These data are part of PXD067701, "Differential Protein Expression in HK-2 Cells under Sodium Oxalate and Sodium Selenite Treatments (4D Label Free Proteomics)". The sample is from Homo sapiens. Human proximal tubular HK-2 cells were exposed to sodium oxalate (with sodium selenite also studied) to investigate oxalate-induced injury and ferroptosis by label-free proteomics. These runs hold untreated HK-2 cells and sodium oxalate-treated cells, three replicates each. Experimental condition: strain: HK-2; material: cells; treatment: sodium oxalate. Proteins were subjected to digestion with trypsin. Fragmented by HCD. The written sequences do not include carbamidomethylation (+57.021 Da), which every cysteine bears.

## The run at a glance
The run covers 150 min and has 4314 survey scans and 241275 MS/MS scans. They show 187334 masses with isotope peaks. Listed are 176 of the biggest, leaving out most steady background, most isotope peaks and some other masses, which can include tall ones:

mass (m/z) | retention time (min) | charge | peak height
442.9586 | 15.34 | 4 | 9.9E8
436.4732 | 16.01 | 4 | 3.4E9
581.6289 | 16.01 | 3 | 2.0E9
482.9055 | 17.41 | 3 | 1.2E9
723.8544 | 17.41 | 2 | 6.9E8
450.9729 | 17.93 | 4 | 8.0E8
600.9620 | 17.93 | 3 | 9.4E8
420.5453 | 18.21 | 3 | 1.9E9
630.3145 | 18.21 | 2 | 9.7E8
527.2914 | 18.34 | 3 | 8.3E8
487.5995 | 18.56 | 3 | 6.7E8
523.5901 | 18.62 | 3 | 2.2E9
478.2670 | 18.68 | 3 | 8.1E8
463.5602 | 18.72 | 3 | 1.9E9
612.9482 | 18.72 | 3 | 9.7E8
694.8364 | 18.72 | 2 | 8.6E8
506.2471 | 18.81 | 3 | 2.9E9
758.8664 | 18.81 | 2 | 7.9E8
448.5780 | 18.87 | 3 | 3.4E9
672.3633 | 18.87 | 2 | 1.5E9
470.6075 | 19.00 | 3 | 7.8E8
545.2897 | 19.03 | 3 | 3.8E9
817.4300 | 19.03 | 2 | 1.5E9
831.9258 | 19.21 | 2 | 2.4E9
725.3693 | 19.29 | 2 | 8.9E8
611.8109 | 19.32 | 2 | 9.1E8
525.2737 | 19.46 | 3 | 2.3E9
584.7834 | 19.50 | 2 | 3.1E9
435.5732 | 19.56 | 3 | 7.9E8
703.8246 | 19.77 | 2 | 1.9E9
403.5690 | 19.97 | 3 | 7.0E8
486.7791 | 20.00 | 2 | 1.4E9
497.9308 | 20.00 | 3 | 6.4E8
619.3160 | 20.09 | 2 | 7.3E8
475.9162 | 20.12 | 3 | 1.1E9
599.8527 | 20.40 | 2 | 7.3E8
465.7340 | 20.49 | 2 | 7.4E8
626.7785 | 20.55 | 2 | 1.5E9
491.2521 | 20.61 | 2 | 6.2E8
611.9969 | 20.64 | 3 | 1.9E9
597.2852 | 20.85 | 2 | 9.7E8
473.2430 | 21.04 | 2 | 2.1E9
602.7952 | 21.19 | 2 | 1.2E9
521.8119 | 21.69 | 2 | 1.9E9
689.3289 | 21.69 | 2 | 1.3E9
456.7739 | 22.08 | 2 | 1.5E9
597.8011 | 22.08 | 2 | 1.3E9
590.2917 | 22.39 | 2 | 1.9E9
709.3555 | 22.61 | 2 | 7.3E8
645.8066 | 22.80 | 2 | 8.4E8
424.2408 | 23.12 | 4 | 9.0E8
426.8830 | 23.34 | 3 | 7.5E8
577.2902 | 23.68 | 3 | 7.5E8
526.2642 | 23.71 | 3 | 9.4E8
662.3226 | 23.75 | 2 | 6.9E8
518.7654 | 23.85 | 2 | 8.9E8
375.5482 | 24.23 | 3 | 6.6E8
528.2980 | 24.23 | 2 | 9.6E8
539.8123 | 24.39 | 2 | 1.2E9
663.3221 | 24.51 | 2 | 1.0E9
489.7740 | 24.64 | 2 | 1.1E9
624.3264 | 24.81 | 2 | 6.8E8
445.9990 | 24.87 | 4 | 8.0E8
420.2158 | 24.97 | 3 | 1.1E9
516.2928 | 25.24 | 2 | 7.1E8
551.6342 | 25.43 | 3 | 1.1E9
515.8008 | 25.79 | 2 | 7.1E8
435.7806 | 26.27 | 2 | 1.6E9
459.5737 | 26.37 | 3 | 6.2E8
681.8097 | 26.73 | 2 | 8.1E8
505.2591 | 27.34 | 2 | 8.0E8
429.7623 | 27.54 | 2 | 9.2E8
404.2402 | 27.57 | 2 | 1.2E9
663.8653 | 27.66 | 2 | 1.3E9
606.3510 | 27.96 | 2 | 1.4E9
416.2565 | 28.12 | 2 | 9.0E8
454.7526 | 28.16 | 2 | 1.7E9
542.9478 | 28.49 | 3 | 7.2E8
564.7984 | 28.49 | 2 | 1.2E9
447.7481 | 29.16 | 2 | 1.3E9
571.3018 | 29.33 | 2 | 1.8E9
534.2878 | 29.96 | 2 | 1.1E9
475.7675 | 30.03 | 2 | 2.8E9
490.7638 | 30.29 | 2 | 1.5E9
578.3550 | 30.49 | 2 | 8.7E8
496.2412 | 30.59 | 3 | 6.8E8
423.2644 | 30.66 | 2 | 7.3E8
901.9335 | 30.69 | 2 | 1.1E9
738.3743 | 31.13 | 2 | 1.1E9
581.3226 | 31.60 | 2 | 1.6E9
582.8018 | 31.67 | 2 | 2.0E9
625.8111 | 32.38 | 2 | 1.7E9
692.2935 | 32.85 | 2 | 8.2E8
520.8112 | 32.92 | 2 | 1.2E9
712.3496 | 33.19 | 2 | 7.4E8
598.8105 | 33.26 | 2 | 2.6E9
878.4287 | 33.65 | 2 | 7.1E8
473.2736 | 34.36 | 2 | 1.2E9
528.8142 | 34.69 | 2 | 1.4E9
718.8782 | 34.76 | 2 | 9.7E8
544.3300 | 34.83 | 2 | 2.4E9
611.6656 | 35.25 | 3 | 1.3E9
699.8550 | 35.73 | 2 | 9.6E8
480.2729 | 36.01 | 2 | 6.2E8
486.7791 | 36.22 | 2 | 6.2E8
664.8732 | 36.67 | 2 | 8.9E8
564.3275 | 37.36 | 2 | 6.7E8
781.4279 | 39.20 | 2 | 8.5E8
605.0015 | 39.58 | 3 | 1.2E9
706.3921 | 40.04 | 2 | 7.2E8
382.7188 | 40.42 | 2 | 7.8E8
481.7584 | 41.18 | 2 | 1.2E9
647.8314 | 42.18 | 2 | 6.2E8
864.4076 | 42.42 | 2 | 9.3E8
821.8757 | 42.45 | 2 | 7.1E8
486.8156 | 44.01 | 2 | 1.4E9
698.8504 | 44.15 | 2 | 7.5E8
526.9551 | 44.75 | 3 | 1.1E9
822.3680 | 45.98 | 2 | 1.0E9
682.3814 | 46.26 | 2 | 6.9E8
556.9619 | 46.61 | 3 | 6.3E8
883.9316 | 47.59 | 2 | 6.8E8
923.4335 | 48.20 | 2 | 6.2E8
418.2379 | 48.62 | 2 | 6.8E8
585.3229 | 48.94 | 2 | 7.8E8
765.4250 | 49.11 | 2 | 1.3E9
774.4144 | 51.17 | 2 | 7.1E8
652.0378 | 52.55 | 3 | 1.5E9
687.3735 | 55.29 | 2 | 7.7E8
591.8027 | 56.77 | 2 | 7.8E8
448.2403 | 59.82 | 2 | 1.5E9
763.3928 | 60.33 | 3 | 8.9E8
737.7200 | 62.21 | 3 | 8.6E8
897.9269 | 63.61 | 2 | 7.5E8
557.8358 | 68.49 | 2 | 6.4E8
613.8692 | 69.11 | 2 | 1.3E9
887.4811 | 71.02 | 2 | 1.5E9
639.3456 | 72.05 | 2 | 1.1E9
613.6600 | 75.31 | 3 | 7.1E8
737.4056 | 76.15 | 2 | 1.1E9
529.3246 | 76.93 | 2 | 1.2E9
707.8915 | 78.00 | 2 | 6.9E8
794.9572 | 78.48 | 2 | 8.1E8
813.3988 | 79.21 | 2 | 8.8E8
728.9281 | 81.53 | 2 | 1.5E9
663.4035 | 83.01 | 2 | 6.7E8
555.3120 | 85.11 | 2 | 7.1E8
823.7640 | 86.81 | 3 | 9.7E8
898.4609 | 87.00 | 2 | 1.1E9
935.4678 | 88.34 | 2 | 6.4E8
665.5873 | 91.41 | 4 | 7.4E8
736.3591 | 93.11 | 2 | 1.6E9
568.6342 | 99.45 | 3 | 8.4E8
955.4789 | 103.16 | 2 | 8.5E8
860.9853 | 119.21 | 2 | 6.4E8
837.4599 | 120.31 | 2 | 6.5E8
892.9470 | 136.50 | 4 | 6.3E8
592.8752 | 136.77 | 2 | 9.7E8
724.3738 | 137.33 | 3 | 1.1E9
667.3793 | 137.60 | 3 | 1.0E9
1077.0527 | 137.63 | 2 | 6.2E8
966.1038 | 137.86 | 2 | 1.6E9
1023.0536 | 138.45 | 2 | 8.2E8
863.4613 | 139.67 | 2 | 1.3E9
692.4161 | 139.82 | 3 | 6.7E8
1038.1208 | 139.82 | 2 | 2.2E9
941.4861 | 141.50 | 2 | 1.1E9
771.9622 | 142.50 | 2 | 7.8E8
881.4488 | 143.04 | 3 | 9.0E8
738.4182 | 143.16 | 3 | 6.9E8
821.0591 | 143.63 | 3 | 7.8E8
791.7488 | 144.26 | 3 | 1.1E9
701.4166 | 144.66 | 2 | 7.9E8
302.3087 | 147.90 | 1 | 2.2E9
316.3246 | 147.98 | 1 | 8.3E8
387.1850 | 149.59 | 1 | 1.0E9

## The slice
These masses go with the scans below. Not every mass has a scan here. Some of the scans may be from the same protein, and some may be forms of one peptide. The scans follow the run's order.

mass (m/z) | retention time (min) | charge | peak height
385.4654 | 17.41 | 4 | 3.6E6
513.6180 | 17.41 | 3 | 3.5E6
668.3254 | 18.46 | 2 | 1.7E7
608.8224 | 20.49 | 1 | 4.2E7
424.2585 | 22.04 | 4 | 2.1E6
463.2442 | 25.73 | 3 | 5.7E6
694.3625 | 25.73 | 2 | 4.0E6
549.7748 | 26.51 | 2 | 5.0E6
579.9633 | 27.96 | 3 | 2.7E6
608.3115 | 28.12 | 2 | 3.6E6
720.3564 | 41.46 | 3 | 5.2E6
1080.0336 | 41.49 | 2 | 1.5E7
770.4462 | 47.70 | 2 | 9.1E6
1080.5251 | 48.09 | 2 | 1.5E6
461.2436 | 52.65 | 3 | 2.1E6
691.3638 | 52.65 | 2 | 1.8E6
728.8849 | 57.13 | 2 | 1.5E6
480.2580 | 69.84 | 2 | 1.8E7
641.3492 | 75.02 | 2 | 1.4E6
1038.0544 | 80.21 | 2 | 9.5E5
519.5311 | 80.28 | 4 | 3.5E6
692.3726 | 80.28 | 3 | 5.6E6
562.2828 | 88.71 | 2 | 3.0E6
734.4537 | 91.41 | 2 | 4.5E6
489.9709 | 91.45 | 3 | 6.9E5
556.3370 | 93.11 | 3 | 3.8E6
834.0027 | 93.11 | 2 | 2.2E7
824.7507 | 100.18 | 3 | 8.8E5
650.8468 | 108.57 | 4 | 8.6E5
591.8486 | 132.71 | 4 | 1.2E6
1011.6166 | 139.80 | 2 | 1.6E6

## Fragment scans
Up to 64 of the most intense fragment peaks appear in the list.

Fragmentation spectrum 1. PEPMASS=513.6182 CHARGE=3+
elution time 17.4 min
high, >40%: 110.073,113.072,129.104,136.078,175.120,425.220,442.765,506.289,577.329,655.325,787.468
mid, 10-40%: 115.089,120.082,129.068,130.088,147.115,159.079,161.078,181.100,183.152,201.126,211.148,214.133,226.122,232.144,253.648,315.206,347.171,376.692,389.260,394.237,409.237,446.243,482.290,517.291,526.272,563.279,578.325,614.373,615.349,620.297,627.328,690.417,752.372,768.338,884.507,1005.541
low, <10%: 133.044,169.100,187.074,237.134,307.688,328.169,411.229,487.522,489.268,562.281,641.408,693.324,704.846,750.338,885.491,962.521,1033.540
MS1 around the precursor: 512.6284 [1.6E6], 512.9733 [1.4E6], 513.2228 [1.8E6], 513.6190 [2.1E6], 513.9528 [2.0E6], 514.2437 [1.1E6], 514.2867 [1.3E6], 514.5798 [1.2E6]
Potential peptides:
1. GRPSQEPPLAPPHR	99%
Source protein: Lysine-specific demethylase 9 (RSBN1, Q5VWQ0)
Ion assignments:
* 506.289 = y4
* 655.325 = b6
* 787.468 = y7
* 577.329 = y5
* 110.073 = immonium H
* 425.220 = b8 2+
* 442.765 = y8 2+
* 175.120 = y1
* 627.328 = a6
* 253.648 = y4 2+
* 376.692 = b7 2+
* 690.417 = y6
* 409.237 = y3
* 526.272 = b5
* 394.237 = y7 2+
* 183.152 = int PL-CO
* 211.148 = int PL
* 214.133 = b2
* 752.372 = b7
* 328.169 = b6 2+
* 962.521 = b9
* 489.268 = y4-NH3
* 169.100 = int AP

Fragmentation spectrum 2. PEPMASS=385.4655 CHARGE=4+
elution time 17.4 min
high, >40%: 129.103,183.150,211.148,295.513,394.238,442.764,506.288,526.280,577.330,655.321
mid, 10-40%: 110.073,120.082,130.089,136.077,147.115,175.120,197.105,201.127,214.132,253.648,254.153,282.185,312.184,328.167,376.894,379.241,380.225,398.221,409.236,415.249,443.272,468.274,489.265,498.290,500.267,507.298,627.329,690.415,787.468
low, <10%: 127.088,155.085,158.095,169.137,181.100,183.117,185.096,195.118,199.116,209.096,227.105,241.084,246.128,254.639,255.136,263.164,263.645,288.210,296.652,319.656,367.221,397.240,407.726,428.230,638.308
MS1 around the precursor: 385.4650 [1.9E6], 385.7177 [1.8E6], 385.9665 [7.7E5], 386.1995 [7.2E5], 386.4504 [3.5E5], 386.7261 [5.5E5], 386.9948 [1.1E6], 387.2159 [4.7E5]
Same neutral mass as scan 1, at another charge and at about the same time. Shared peaks include that scan's y3, y4, y4 2+, y5, y6, y7, y7 2+ and y8 2+.
Potential peptides:
1. GRPSQEPPLAPPHR	99%
Source protein: Lysine-specific demethylase 9 (RSBN1, Q5VWQ0)
Ion assignments:
* 506.288 = y4
* 577.330 = y5
* 183.150 = int PL-CO
* 655.321 = b6
* 211.148 = int PL
* 526.280 = b5
* 394.238 = y7 2+
* 442.764 = y8 2+
* 295.513 = y8 3+
* 409.236 = y3
* 690.415 = y6
* 787.468 = y7
* 175.120 = y1
* 627.329 = a6
* 214.132 = b2
* 110.073 = immonium H
* 282.185 = int PLA
* 253.648 = y4 2+
* 197.105 = b2-NH3
* 379.241 = int PPLA
* 398.221 = b4
* 498.290 = y9-H2O 2+
* 328.167 = b6 2+
* 312.184 = y2
* 489.265 = y4-NH3
* 254.639 = b5-H2O 2+
* 185.096 = int PS
* 209.096 = int EP-H2O
* 263.164 = y7 3+
* 263.645 = b5 2+
* 638.308 = b6-NH3
* 319.656 = b6-NH3 2+
* 158.095 = y1-NH3
* 227.105 = int EP

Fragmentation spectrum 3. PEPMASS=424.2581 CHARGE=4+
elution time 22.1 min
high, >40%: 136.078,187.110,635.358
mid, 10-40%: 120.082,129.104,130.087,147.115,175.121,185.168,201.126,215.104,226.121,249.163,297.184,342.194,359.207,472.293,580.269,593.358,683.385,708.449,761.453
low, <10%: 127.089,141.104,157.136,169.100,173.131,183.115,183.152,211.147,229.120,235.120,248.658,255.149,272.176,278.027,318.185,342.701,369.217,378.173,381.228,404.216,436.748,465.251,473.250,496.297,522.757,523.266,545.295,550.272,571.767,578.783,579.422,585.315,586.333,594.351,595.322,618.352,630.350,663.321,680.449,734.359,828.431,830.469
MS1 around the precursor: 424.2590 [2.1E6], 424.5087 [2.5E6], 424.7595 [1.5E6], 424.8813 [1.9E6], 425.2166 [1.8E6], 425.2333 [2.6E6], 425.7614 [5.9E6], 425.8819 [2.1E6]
Potential peptides:
1. VIRPLEPQPAPHLAR	85%
Source protein: 116 kDa U5 small nuclear ribonucleoprotein component (EFTUD2, Q15029)
Ion assignments:
* 593.358 = y5
* 761.453 = y7
* 297.184 = y5 2+
* 708.449 = b6
* 175.121 = y1
* 185.168 = a2
* 381.228 = y7 2+
* 248.658 = y4 2+
* 436.748 = y8-NH3 2+
* 680.449 = a6

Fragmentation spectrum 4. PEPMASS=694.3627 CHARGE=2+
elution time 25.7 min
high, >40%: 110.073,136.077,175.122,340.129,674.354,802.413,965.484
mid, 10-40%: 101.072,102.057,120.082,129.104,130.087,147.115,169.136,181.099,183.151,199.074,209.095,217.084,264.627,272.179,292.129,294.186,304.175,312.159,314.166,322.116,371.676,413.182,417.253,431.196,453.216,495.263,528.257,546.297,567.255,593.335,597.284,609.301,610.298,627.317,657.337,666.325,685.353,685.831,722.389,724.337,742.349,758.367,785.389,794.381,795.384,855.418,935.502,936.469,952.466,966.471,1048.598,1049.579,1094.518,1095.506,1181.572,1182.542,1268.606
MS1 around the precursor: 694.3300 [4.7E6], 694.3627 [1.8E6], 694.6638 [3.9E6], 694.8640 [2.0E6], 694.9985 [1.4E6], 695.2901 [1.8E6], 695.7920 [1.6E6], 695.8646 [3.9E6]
Potential peptides:
1. DSHLNVQVSNFK	99%
Source protein: Protein LYRIC (MTDH, Q86UE4)
Ion assignments:
* 110.073 = immonium H
* 340.129 = b3
* 935.502 = y8
* 129.104 = y1-H2O
* 147.115 = y1
* 593.335 = y10 2+
* 1048.598 = y9
* 1094.518 = b10
* 120.082 = immonium F
* 101.072 = immonium Q
* 495.263 = y4
* 322.116 = b3-H2O
* 453.216 = b4
* 294.186 = y2
* 666.325 = b6
* 567.255 = b5
* 685.353 = precursor-H2O 2+
* 722.389 = y6
* 794.381 = b7
* 685.831 = precursor-NH3 2+
* 130.087 = y1-NH3

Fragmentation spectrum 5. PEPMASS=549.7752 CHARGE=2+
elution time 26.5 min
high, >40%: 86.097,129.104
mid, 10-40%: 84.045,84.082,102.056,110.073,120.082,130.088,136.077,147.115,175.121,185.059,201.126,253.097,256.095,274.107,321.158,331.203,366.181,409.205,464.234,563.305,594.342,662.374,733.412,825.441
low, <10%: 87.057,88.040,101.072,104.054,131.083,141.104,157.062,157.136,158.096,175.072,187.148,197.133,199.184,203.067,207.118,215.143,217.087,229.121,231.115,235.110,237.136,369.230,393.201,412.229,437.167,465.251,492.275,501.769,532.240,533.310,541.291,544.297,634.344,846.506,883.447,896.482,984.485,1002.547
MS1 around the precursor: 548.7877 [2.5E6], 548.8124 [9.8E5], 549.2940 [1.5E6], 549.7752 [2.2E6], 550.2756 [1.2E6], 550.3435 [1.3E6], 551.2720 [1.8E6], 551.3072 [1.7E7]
Potential peptides:
1. DSAYVVASMR	99%
Source protein: Phosphoenolpyruvate carboxykinase [GTP], mitochondrial (PCK2, Q16822)
Ion assignments:
* 662.374 = y6
* 563.305 = y5
* 136.077 = immonium Y
* 175.121 = y1
* 256.095 = b3-H2O
* 825.441 = y7
* 274.107 = b3
* 185.059 = b2-H2O
* 464.234 = y4
* 203.067 = b2
* 175.072 = a2
* 437.167 = b4
* 88.040 = a1
* 393.201 = y3
* 896.482 = y8
* 104.054 = immonium M
* 158.096 = y1-NH3

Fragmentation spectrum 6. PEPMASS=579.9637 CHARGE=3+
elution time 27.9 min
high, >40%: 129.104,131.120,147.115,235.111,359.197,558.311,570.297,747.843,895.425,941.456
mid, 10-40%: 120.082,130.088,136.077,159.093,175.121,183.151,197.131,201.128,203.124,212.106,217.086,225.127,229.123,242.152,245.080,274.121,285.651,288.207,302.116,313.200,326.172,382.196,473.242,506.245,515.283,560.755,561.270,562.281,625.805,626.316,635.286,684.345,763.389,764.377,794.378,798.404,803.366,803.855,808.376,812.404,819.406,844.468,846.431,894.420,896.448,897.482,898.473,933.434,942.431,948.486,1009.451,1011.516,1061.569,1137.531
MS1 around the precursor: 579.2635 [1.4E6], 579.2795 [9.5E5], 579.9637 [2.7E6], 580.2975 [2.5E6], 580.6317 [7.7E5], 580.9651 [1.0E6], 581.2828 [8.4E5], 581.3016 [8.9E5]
Potential peptides:
1. LMHLTSEELNPNPDK	99%
Source protein: NudC domain-containing protein 1 (NUDCD1, Q96RS6)
Ion assignments:
* 570.297 = y5
* 359.197 = y3
* 941.456 = b8
* 129.104 = y1-H2O
* 147.115 = y1
* 684.345 = y6
* 382.196 = b3
* 130.088 = y1-NH3
* 285.651 = y5 2+
* 812.404 = b7
* 473.242 = y4

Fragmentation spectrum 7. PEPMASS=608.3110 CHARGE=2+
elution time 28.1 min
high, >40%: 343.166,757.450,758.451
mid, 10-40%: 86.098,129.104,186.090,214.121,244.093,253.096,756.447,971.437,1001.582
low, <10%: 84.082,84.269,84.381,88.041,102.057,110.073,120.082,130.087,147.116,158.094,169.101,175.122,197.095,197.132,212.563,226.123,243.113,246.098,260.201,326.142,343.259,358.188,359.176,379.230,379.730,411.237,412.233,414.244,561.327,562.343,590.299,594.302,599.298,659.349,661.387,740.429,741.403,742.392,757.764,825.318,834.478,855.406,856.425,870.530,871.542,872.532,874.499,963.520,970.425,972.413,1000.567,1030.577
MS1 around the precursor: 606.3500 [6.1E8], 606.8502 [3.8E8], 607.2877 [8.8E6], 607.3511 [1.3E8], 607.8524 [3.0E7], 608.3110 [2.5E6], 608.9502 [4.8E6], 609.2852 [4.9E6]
Potential peptides:
1. DHESSTWIIK	30%
Source protein: NudC domain-containing protein 1 (NUDCD1, Q96RS6), if the peptide is right
Ion assignments:
* 129.104 = y1-H2O
* 86.098 = immonium L/I
* 253.096 = b2
* 147.116 = y1
* 84.082 = immonium K-NH3
* 260.201 = y2
* 963.520 = y8
* 110.073 = immonium H
* 88.041 = a1
* 102.057 = immonium E
* 599.298 = precursor-H2O 2+
* 130.087 = y1-NH3
* 834.478 = y7
* 825.318 = b7-H2O

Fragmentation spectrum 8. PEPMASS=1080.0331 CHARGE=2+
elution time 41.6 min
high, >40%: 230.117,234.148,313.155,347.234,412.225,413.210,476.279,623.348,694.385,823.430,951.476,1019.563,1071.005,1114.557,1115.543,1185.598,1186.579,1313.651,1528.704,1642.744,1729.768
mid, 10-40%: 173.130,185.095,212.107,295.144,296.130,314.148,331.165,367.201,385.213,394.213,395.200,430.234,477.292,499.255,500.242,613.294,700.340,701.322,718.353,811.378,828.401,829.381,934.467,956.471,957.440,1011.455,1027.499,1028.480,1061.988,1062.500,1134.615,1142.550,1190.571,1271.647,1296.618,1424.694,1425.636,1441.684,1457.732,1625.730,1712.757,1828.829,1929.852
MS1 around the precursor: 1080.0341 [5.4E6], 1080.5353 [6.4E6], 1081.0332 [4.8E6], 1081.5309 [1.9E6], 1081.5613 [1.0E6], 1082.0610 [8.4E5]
Potential peptides:
1. QTTVSNSQQAYQEAFEISK	99%
Source protein: 14-3-3 protein beta/alpha (YWHAB, P31946)
Ion assignments:
* 1185.598 = y10
* 1114.557 = y9
* 234.148 = y2
* 230.117 = b2
* 1313.651 = y11
* 951.476 = y8
* 694.385 = y6
* 476.279 = y4
* 347.234 = y3
* 623.348 = y5
* 412.225 = b4-H2O
* 313.155 = b3-H2O
* 823.430 = y7
* 413.210 = b4-NH3
* 1028.480 = b10-NH3
* 701.322 = b7-NH3
* 331.165 = b3
* 1296.618 = y11-NH3
* 500.242 = b5-NH3
* 934.467 = y8-NH3
* 957.440 = b9-NH3
* 1027.499 = b10-H2O
* 1424.694 = y12-NH3
* 212.107 = b2-H2O
* 430.234 = b4
* 956.471 = y17-H2O 2+
* 613.294 = b6-H2O
* 829.381 = b8-NH3
* 499.255 = b5-H2O
* 1190.571 = b11-H2O
* 700.340 = b7-H2O
* 718.353 = b7
* 828.401 = b8-H2O

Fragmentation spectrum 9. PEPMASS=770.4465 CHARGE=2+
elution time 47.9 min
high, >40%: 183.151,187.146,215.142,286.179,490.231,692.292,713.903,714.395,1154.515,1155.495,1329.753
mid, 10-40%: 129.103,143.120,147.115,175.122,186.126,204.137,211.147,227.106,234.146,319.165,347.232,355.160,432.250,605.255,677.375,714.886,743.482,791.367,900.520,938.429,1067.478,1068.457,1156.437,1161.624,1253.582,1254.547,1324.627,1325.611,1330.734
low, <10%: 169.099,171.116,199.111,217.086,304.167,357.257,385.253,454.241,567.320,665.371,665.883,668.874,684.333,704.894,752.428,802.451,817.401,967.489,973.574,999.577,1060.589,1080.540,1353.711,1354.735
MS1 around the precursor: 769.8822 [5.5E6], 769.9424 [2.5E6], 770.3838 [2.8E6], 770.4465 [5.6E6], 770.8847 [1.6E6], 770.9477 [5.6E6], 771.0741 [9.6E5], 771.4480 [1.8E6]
Potential peptides:
1. LPPATSTEPSVILSK	99%
Source protein: Protein LYRIC (MTDH, Q86UE4)
Ion assignments:
* 713.903 = y14 2+
* 1329.753 = y13
* 183.151 = a2
* 129.103 = y1-H2O
* 211.147 = b2
* 743.482 = y7
* 147.115 = y1
* 234.146 = y2
* 1161.624 = y11
* 347.232 = y3
* 665.371 = y13 2+
* 1080.540 = b11
* 1060.589 = y10
* 973.574 = y9
* 704.894 = y14-H2O 2+
* 567.320 = b6

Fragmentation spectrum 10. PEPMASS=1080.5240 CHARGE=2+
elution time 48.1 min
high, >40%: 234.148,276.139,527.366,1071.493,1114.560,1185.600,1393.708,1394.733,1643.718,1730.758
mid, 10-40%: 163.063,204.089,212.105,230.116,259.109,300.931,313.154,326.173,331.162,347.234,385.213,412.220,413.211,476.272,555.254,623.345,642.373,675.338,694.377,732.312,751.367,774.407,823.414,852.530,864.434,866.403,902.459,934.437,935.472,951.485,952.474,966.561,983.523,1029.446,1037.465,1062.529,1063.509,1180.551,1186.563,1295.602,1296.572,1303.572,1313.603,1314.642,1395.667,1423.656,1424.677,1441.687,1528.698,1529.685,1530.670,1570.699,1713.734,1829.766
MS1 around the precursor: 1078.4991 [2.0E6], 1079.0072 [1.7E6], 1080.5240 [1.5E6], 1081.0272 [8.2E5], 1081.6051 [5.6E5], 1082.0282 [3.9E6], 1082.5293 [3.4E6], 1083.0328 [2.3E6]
Compared with scan 8, the neutral mass is about 0.98 Da heavier. Shared peaks include scan 8's y3, y4, y5, y6, y7, y8, y9 and y10.
Potential peptides:
1. QTTVSN(+0.98)SQQAYQEAFEISK	85%
2. QTTVSNSQQ(+0.98)AYQEAFEISK	10%
Source protein: 14-3-3 protein beta/alpha (YWHAB, P31946)
Ion assignments for the leading candidate:
* 1730.758 = y15
* 1071.493 = precursor-H2O 2+
* 1114.560 = y9
* 1185.600 = y10
* 234.148 = y2
* 951.485 = y8
* 230.116 = b2
* 412.220 = b4-H2O
* 1528.698 = y13
* 623.345 = y5
* 694.377 = y6
* 823.414 = y7
* 313.154 = b3-H2O
* 347.234 = y3
* 1441.687 = y12
* 476.272 = y4
* 413.211 = b4-NH3
* 331.162 = b3
* 1713.734 = y15-NH3
* 1424.677 = y12-NH3
* 1295.602 = y11-H2O
* 1029.446 = b10-NH3
* 212.105 = b2-H2O
* 934.437 = y8-NH3

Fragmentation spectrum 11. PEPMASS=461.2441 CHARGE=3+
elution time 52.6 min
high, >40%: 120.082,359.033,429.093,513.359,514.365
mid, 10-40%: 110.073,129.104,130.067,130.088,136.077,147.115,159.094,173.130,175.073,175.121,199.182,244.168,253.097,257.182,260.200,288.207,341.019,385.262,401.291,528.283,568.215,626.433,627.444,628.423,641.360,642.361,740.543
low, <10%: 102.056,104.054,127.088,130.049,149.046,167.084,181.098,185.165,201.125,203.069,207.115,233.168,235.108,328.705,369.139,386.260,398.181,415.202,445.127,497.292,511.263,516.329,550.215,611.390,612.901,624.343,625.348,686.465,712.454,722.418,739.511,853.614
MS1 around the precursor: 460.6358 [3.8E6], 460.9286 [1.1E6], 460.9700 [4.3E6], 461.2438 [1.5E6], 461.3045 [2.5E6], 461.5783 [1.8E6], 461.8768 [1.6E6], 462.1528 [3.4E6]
Potential peptides:
1. DHNSNWNLLIR	99%
Source protein: Coiled-coil domain-containing protein 134 (CCDC134, Q9H6E4)
Ion assignments:
* 159.094 = immonium W
* 401.291 = y3
* 175.121 = y1
* 288.207 = y2
* 253.097 = b2
* 628.423 = y5
* 110.073 = immonium H
* 568.215 = b5
* 611.390 = y5-NH3
* 550.215 = b5-H2O
* 369.139 = b6-NH3 2+

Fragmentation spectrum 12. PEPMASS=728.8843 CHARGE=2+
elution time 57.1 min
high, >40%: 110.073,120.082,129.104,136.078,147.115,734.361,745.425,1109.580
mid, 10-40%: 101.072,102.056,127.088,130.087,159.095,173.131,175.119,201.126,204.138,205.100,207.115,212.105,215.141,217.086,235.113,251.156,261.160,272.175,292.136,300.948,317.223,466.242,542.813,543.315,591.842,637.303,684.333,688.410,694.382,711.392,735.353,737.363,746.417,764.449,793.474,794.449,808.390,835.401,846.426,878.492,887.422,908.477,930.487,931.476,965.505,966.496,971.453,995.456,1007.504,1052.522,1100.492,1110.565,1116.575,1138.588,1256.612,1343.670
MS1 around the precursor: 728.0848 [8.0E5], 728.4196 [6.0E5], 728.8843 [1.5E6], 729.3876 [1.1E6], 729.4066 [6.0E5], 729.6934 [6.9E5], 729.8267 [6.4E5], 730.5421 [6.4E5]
Potential peptides:
1. ISFGSGYGGNSLLGK	99%
Source protein: Phosphoenolpyruvate carboxykinase [GTP], mitochondrial (PCK2, Q16822) (or a close relative)
Ion assignments:
* 120.082 = immonium F
* 129.104 = y1-H2O
* 136.078 = immonium Y
* 745.425 = y8
* 1109.580 = y12
* 147.115 = y1
* 201.126 = b2
* 204.138 = y2
* 173.131 = a2
* 965.505 = y10
* 1052.522 = y11
* 908.477 = y9
* 130.087 = y1-NH3
* 317.223 = y3
* 1256.612 = y13
* 1343.670 = y14
* 688.410 = y7

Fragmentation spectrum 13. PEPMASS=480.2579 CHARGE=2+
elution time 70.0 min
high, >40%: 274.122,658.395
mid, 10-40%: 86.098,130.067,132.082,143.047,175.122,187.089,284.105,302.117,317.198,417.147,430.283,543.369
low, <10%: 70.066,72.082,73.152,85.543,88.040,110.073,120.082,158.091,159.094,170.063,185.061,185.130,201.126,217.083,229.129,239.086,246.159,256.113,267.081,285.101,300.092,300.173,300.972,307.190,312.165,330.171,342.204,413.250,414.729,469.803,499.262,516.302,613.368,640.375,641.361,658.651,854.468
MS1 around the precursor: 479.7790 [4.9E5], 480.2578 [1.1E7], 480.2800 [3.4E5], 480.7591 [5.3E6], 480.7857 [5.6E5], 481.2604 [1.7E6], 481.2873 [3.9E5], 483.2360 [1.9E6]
Potential peptides:
1. DWDLLAAR	99%
Source protein: 116 kDa U5 small nuclear ribonucleoprotein component (EFTUD2, Q15029)
Ion assignments:
* 658.395 = y6
* 274.122 = a2
* 543.369 = y5
* 430.283 = y4
* 302.117 = b2
* 317.198 = y3
* 417.147 = b3
* 86.098 = immonium L/I
* 284.105 = b2-H2O
* 175.122 = y1
* 88.040 = a1
* 246.159 = y2
* 159.094 = immonium W
* 300.173 = y3-NH3
* 342.204 = int DLL
* 185.130 = int LA

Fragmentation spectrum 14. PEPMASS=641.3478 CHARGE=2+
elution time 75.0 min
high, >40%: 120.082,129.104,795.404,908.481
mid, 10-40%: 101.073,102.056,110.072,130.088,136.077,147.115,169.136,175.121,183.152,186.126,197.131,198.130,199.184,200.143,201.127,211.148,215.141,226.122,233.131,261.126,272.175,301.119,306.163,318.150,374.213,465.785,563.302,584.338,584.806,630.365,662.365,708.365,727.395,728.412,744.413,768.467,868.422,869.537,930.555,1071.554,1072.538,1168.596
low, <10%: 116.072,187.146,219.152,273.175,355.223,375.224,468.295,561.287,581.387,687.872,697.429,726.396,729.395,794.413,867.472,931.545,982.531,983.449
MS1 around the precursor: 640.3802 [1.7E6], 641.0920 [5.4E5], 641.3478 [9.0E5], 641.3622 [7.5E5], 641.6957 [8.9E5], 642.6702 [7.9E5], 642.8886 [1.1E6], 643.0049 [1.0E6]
Potential peptides:
1. IPYLSFGEVEK	99%
Source protein: E3 ubiquitin-protein ligase UBR4 (UBR4, Q5T4S7)
Ion assignments:
* 120.082 = immonium F
* 129.104 = y1-H2O
* 908.481 = y8
* 795.404 = y7
* 584.806 = y10 2+
* 136.077 = immonium Y
* 147.115 = y1
* 1071.554 = y9
* 183.152 = a2
* 211.148 = b2
* 130.088 = y1-NH3
* 1168.596 = y10
* 102.056 = immonium E
* 374.213 = b3
* 708.365 = y6
* 561.287 = y5
* 375.224 = y3

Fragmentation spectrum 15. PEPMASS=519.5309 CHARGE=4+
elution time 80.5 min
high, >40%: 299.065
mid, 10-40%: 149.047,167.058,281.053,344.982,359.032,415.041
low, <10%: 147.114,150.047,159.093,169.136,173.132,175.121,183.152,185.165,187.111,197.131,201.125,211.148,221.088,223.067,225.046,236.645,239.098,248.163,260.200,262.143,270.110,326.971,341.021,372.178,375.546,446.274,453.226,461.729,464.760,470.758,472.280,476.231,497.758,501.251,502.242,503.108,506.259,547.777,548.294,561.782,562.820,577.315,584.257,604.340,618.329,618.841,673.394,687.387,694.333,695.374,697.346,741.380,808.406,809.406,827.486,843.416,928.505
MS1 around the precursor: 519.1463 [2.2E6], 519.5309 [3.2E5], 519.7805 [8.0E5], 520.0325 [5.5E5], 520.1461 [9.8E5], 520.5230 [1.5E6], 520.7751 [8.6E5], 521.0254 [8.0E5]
Potential peptides:
1. SLSVFHHWQIVPGDPLDK	90%
Source protein: 116 kDa U5 small nuclear ribonucleoprotein component (EFTUD2, Q15029)
Ion assignments:
* 741.380 = y7
* 561.782 = b9 2+
* 472.280 = y4
* 173.132 = a2
* 201.125 = b2
* 147.114 = y1
* 618.329 = b10 2+
* 159.093 = immonium W
* 808.406 = b7
* 236.645 = y4 2+
* 497.758 = b8 2+
* 262.143 = y2

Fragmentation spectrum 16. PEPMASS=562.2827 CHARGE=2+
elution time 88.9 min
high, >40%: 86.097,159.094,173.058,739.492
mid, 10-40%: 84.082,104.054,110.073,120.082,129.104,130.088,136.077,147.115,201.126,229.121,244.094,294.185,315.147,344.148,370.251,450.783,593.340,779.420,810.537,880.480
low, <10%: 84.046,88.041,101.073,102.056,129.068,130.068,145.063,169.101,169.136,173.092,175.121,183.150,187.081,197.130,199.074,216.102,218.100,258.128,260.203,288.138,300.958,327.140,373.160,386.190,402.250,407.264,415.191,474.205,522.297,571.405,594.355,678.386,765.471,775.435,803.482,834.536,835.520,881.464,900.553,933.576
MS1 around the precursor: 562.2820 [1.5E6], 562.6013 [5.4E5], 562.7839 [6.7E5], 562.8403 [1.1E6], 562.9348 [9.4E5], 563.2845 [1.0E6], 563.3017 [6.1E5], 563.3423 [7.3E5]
Potential peptides:
1. DGATWADIFK	99%
Source protein: Putative phospholipase B-like 2 (PLBD2, Q8NHP8)
Ion assignments:
* 86.097 = immonium L/I
* 173.058 = b2
* 159.094 = immonium W
* 120.082 = immonium F
* 593.340 = y5
* 779.420 = y6
* 147.115 = y1
* 129.104 = y1-H2O
* 880.480 = y7
* 244.094 = b3
* 294.185 = y2
* 201.126 = int DI-CO
* 84.082 = immonium K-NH3
* 229.121 = int DI
* 130.088 = y1-NH3
* 522.297 = y4
* 288.138 = int TW
* 474.205 = int TWAD
* 407.264 = y3
* 216.102 = a3
* 145.063 = a2
* 88.041 = a1
* 327.140 = b4-H2O
* 258.128 = int WA
* 101.073 = int GA-CO
* 129.068 = int GA

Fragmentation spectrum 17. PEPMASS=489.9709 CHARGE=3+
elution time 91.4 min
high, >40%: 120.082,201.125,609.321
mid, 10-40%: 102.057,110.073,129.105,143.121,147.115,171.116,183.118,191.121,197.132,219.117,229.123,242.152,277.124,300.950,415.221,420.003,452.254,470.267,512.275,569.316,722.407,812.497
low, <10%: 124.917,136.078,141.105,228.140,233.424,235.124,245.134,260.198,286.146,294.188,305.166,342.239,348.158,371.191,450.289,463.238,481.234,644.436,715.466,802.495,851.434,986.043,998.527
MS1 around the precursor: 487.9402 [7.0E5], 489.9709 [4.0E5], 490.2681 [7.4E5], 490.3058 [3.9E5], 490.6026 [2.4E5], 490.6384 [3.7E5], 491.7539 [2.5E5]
Potential peptides:
1. QIEVVPSASALIIK	90%
Source protein: Large ribosomal subunit protein uL11 (RPL12, P30050)
Ion assignments:
* 242.152 = b2
* 147.115 = y1
* 470.267 = b4
* 452.254 = b4-H2O
* 450.289 = y9 2+
* 644.436 = y6
* 802.495 = y8
* 371.191 = b3
* 260.198 = y2
* 715.466 = y7

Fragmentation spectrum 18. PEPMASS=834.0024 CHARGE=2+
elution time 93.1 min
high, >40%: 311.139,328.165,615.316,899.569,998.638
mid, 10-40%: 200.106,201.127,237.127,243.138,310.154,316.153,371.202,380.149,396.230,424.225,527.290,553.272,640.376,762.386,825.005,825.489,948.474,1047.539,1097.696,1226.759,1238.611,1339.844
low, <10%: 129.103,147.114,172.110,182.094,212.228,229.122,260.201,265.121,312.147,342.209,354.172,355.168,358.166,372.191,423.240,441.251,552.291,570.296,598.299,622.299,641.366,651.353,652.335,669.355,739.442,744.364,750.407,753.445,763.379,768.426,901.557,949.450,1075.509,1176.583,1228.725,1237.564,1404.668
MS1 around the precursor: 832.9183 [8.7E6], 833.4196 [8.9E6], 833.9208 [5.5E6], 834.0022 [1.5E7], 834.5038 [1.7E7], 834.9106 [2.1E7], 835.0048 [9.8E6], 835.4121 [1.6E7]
Compared with scan 17, this peptide measures about 199.10 Da heavier. Recurring here: that scan's y1 and y2. Moved by the same mass: scan 17's b2 to 441.251 (b4 here), b3 to 570.296 (b5 here).
Potential peptides:
1. QAQIEVVPSASALIIK	99%
Source protein: Large ribosomal subunit protein uL11 (RPL12, P30050)
Ion assignments:
* 899.569 = y9
* 328.165 = b3
* 311.139 = b3-NH3
* 998.638 = y10
* 1226.759 = y12
* 1097.696 = y11
* 424.225 = b4-NH3
* 553.272 = b5-NH3
* 1339.844 = y13
* 527.290 = int PSASAL
* 200.106 = b2
* 825.489 = precursor-NH3 2+
* 243.138 = int IE
* 825.005 = precursor-H2O 2+
* 310.154 = b3-H2O
* 201.127 = int EV-CO
* 552.291 = b5-H2O
* 652.335 = b6-NH3
* 441.251 = b4
* 229.122 = int EV
* 182.094 = b2-H2O
* 570.296 = b5
* 260.201 = y2
* 423.240 = b4-H2O
* 172.110 = a2
* 147.114 = y1
* 651.353 = b6-H2O
* 342.209 = int IEV
* 768.426 = b7
* 129.103 = y1-H2O

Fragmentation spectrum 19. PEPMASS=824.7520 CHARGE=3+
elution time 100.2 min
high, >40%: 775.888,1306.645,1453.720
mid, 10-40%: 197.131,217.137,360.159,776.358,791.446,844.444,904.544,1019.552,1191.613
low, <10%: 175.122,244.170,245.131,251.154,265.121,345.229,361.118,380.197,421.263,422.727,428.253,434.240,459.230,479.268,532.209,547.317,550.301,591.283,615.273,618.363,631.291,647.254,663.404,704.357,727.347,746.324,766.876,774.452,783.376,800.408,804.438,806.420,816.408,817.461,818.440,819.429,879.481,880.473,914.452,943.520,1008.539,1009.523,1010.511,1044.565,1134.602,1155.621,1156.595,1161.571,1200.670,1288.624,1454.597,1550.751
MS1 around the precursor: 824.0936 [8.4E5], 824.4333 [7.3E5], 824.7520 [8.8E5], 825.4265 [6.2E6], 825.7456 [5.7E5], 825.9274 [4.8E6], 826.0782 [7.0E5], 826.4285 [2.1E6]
Potential peptides:
1. KFFGEFTGFVDMCVQHIPSPK isolated at M+1	30%
Source protein: 116 kDa U5 small nuclear ribonucleoprotein component (EFTUD2, Q15029), if the peptide is right
Ion assignments:
* 428.253 = y4
* 591.283 = b5-H2O
* 244.170 = y2
* 914.452 = b8

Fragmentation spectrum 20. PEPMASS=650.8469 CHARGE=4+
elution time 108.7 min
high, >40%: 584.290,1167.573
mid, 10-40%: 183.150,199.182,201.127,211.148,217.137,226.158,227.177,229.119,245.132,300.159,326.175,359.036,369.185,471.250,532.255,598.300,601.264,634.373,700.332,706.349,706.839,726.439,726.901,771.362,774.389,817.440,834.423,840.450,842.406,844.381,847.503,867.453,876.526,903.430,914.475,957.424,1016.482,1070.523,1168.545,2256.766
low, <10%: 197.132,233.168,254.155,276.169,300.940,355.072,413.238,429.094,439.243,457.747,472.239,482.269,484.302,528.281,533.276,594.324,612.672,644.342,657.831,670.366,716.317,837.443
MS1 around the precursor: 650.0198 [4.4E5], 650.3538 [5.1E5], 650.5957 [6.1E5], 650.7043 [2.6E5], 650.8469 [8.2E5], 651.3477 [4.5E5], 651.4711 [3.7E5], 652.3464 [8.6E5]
Potential peptides: unassigned

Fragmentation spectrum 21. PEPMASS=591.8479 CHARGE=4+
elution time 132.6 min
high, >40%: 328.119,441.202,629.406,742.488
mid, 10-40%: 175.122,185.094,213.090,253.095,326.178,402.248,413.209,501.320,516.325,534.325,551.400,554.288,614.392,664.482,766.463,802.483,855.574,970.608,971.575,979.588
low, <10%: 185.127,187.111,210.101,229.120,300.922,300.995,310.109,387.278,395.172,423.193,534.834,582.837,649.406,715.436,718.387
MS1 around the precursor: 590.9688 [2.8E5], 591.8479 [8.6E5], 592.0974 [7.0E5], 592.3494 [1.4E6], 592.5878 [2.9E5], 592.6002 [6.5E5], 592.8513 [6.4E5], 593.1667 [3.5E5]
Potential peptides: no peptide assigned

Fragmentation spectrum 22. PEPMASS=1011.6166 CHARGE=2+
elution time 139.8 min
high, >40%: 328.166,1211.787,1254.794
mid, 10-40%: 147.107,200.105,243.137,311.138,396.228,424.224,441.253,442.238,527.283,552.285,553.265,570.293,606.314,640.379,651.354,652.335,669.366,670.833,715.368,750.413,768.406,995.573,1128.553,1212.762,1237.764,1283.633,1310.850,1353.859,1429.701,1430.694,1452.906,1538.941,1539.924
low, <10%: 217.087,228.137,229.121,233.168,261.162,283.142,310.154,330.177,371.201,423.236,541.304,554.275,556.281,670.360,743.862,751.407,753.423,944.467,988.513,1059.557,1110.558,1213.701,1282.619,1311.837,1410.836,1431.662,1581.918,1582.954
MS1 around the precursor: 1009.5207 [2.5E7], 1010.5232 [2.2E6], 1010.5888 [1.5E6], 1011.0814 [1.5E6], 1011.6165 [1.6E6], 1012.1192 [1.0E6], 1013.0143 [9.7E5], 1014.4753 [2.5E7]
Potential peptides:
1. QAQIEVVPSASALIIK(+43.01)ALK	20%
2. QAQIEVVPSASALIIKALK(+43.01)	15%
Source protein: Large ribosomal subunit protein uL11 (RPL12, P30050), if the peptide is right
Ion assignments for the leading candidate:
* 1254.794 = y12
* 328.166 = b3
* 311.138 = b3-NH3
* 553.265 = b5-NH3
* 1353.859 = y13
* 669.366 = b6
* 424.224 = b4-NH3
* 570.293 = b5
* 200.105 = b2
* 1237.764 = y12-NH3
* 652.335 = b6-NH3
* 552.285 = b5-H2O
* 441.253 = b4
* 442.238 = int AQIE
* 243.137 = int IE
* 750.413 = b7-H2O
* 1452.906 = y14
* 651.354 = b6-H2O
* 229.121 = int EV
* 310.154 = b3-H2O
* 423.236 = b4-H2O
* 751.407 = b7-NH3

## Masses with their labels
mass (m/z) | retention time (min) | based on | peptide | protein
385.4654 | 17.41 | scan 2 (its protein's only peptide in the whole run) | GRPSQEPPLAPPHR | RSBN1 (rests on one peptide)
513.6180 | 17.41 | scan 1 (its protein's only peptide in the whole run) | GRPSQEPPLAPPHR | RSBN1 (rests on one peptide)
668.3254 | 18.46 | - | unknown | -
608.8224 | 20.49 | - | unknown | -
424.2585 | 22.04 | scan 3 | VIRPLEPQPAPHLAR | EFTUD2
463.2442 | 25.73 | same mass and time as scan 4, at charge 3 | DSHLNVQVSNFK | MTDH
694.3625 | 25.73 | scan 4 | DSHLNVQVSNFK | MTDH
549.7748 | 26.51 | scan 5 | DSAYVVASMR | PCK2
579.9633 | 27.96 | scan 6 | LMHLTSEELNPNPDK | NUDCD1
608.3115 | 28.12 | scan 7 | DHESSTWIIK (only a guess) | NUDCD1, if the peptide is right
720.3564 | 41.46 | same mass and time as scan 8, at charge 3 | QTTVSNSQQAYQEAFEISK | YWHAB
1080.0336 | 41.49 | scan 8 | QTTVSNSQQAYQEAFEISK | YWHAB
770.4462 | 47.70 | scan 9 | LPPATSTEPSVILSK | MTDH
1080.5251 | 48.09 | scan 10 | QTTVSN(+0.98)SQQAYQEAFEISK (site uncertain) | YWHAB
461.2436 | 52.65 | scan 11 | DHNSNWNLLIR | CCDC134
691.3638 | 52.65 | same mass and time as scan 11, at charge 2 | DHNSNWNLLIR | CCDC134
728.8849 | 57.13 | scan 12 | ISFGSGYGGNSLLGK | PCK2 (or a close relative)
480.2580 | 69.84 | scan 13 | DWDLLAAR | EFTUD2
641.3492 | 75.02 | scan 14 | IPYLSFGEVEK | UBR4
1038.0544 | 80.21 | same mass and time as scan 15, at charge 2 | SLSVFHHWQIVPGDPLDK | EFTUD2
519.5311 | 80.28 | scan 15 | SLSVFHHWQIVPGDPLDK | EFTUD2
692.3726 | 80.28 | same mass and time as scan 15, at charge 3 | SLSVFHHWQIVPGDPLDK | EFTUD2
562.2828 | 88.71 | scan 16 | DGATWADIFK | PLBD2
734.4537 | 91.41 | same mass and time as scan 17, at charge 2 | QIEVVPSASALIIK | RPL12
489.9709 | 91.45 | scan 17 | QIEVVPSASALIIK | RPL12
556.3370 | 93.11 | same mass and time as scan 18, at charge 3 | QAQIEVVPSASALIIK | RPL12
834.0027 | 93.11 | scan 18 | QAQIEVVPSASALIIK | RPL12
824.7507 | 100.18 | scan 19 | KFFGEFTGFVDMCVQHIPSPK isolated at M+1 (only a guess) | EFTUD2, if the peptide is right
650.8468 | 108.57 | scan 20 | unknown | -
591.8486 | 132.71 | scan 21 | unknown | -
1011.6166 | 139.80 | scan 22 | QAQIEVVPSASALIIK(+43.01)ALK (only a guess) | RPL12, if the peptide is right

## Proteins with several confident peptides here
- Scans 3, 13 and 15: 3 peptides of 116 kDa U5 small nuclear ribonucleoprotein component (EFTUD2, Q15029). These scans cover residues 723-730, 897-914 and 917-931 of its 972 residues. Scan 19 may belong here too.
- Scans 4 and 9: 2 peptides of Protein LYRIC (MTDH, Q86UE4). These scans cover residues 250-261 and 512-526 of its 582 residues.
- Scans 5 and 12: 2 peptides of Phosphoenolpyruvate carboxykinase [GTP], mitochondrial (PCK2, Q16822). These scans cover residues 180-189 and 247-261 of its 640 residues. 1 of the peptides could also come from a close relative.
- Scans 17 and 18: 2 peptides of Large ribosomal subunit protein uL11 (RPL12, P30050). These scans cover residues 68-83 of its 165 residues. Scan 22 may belong here too.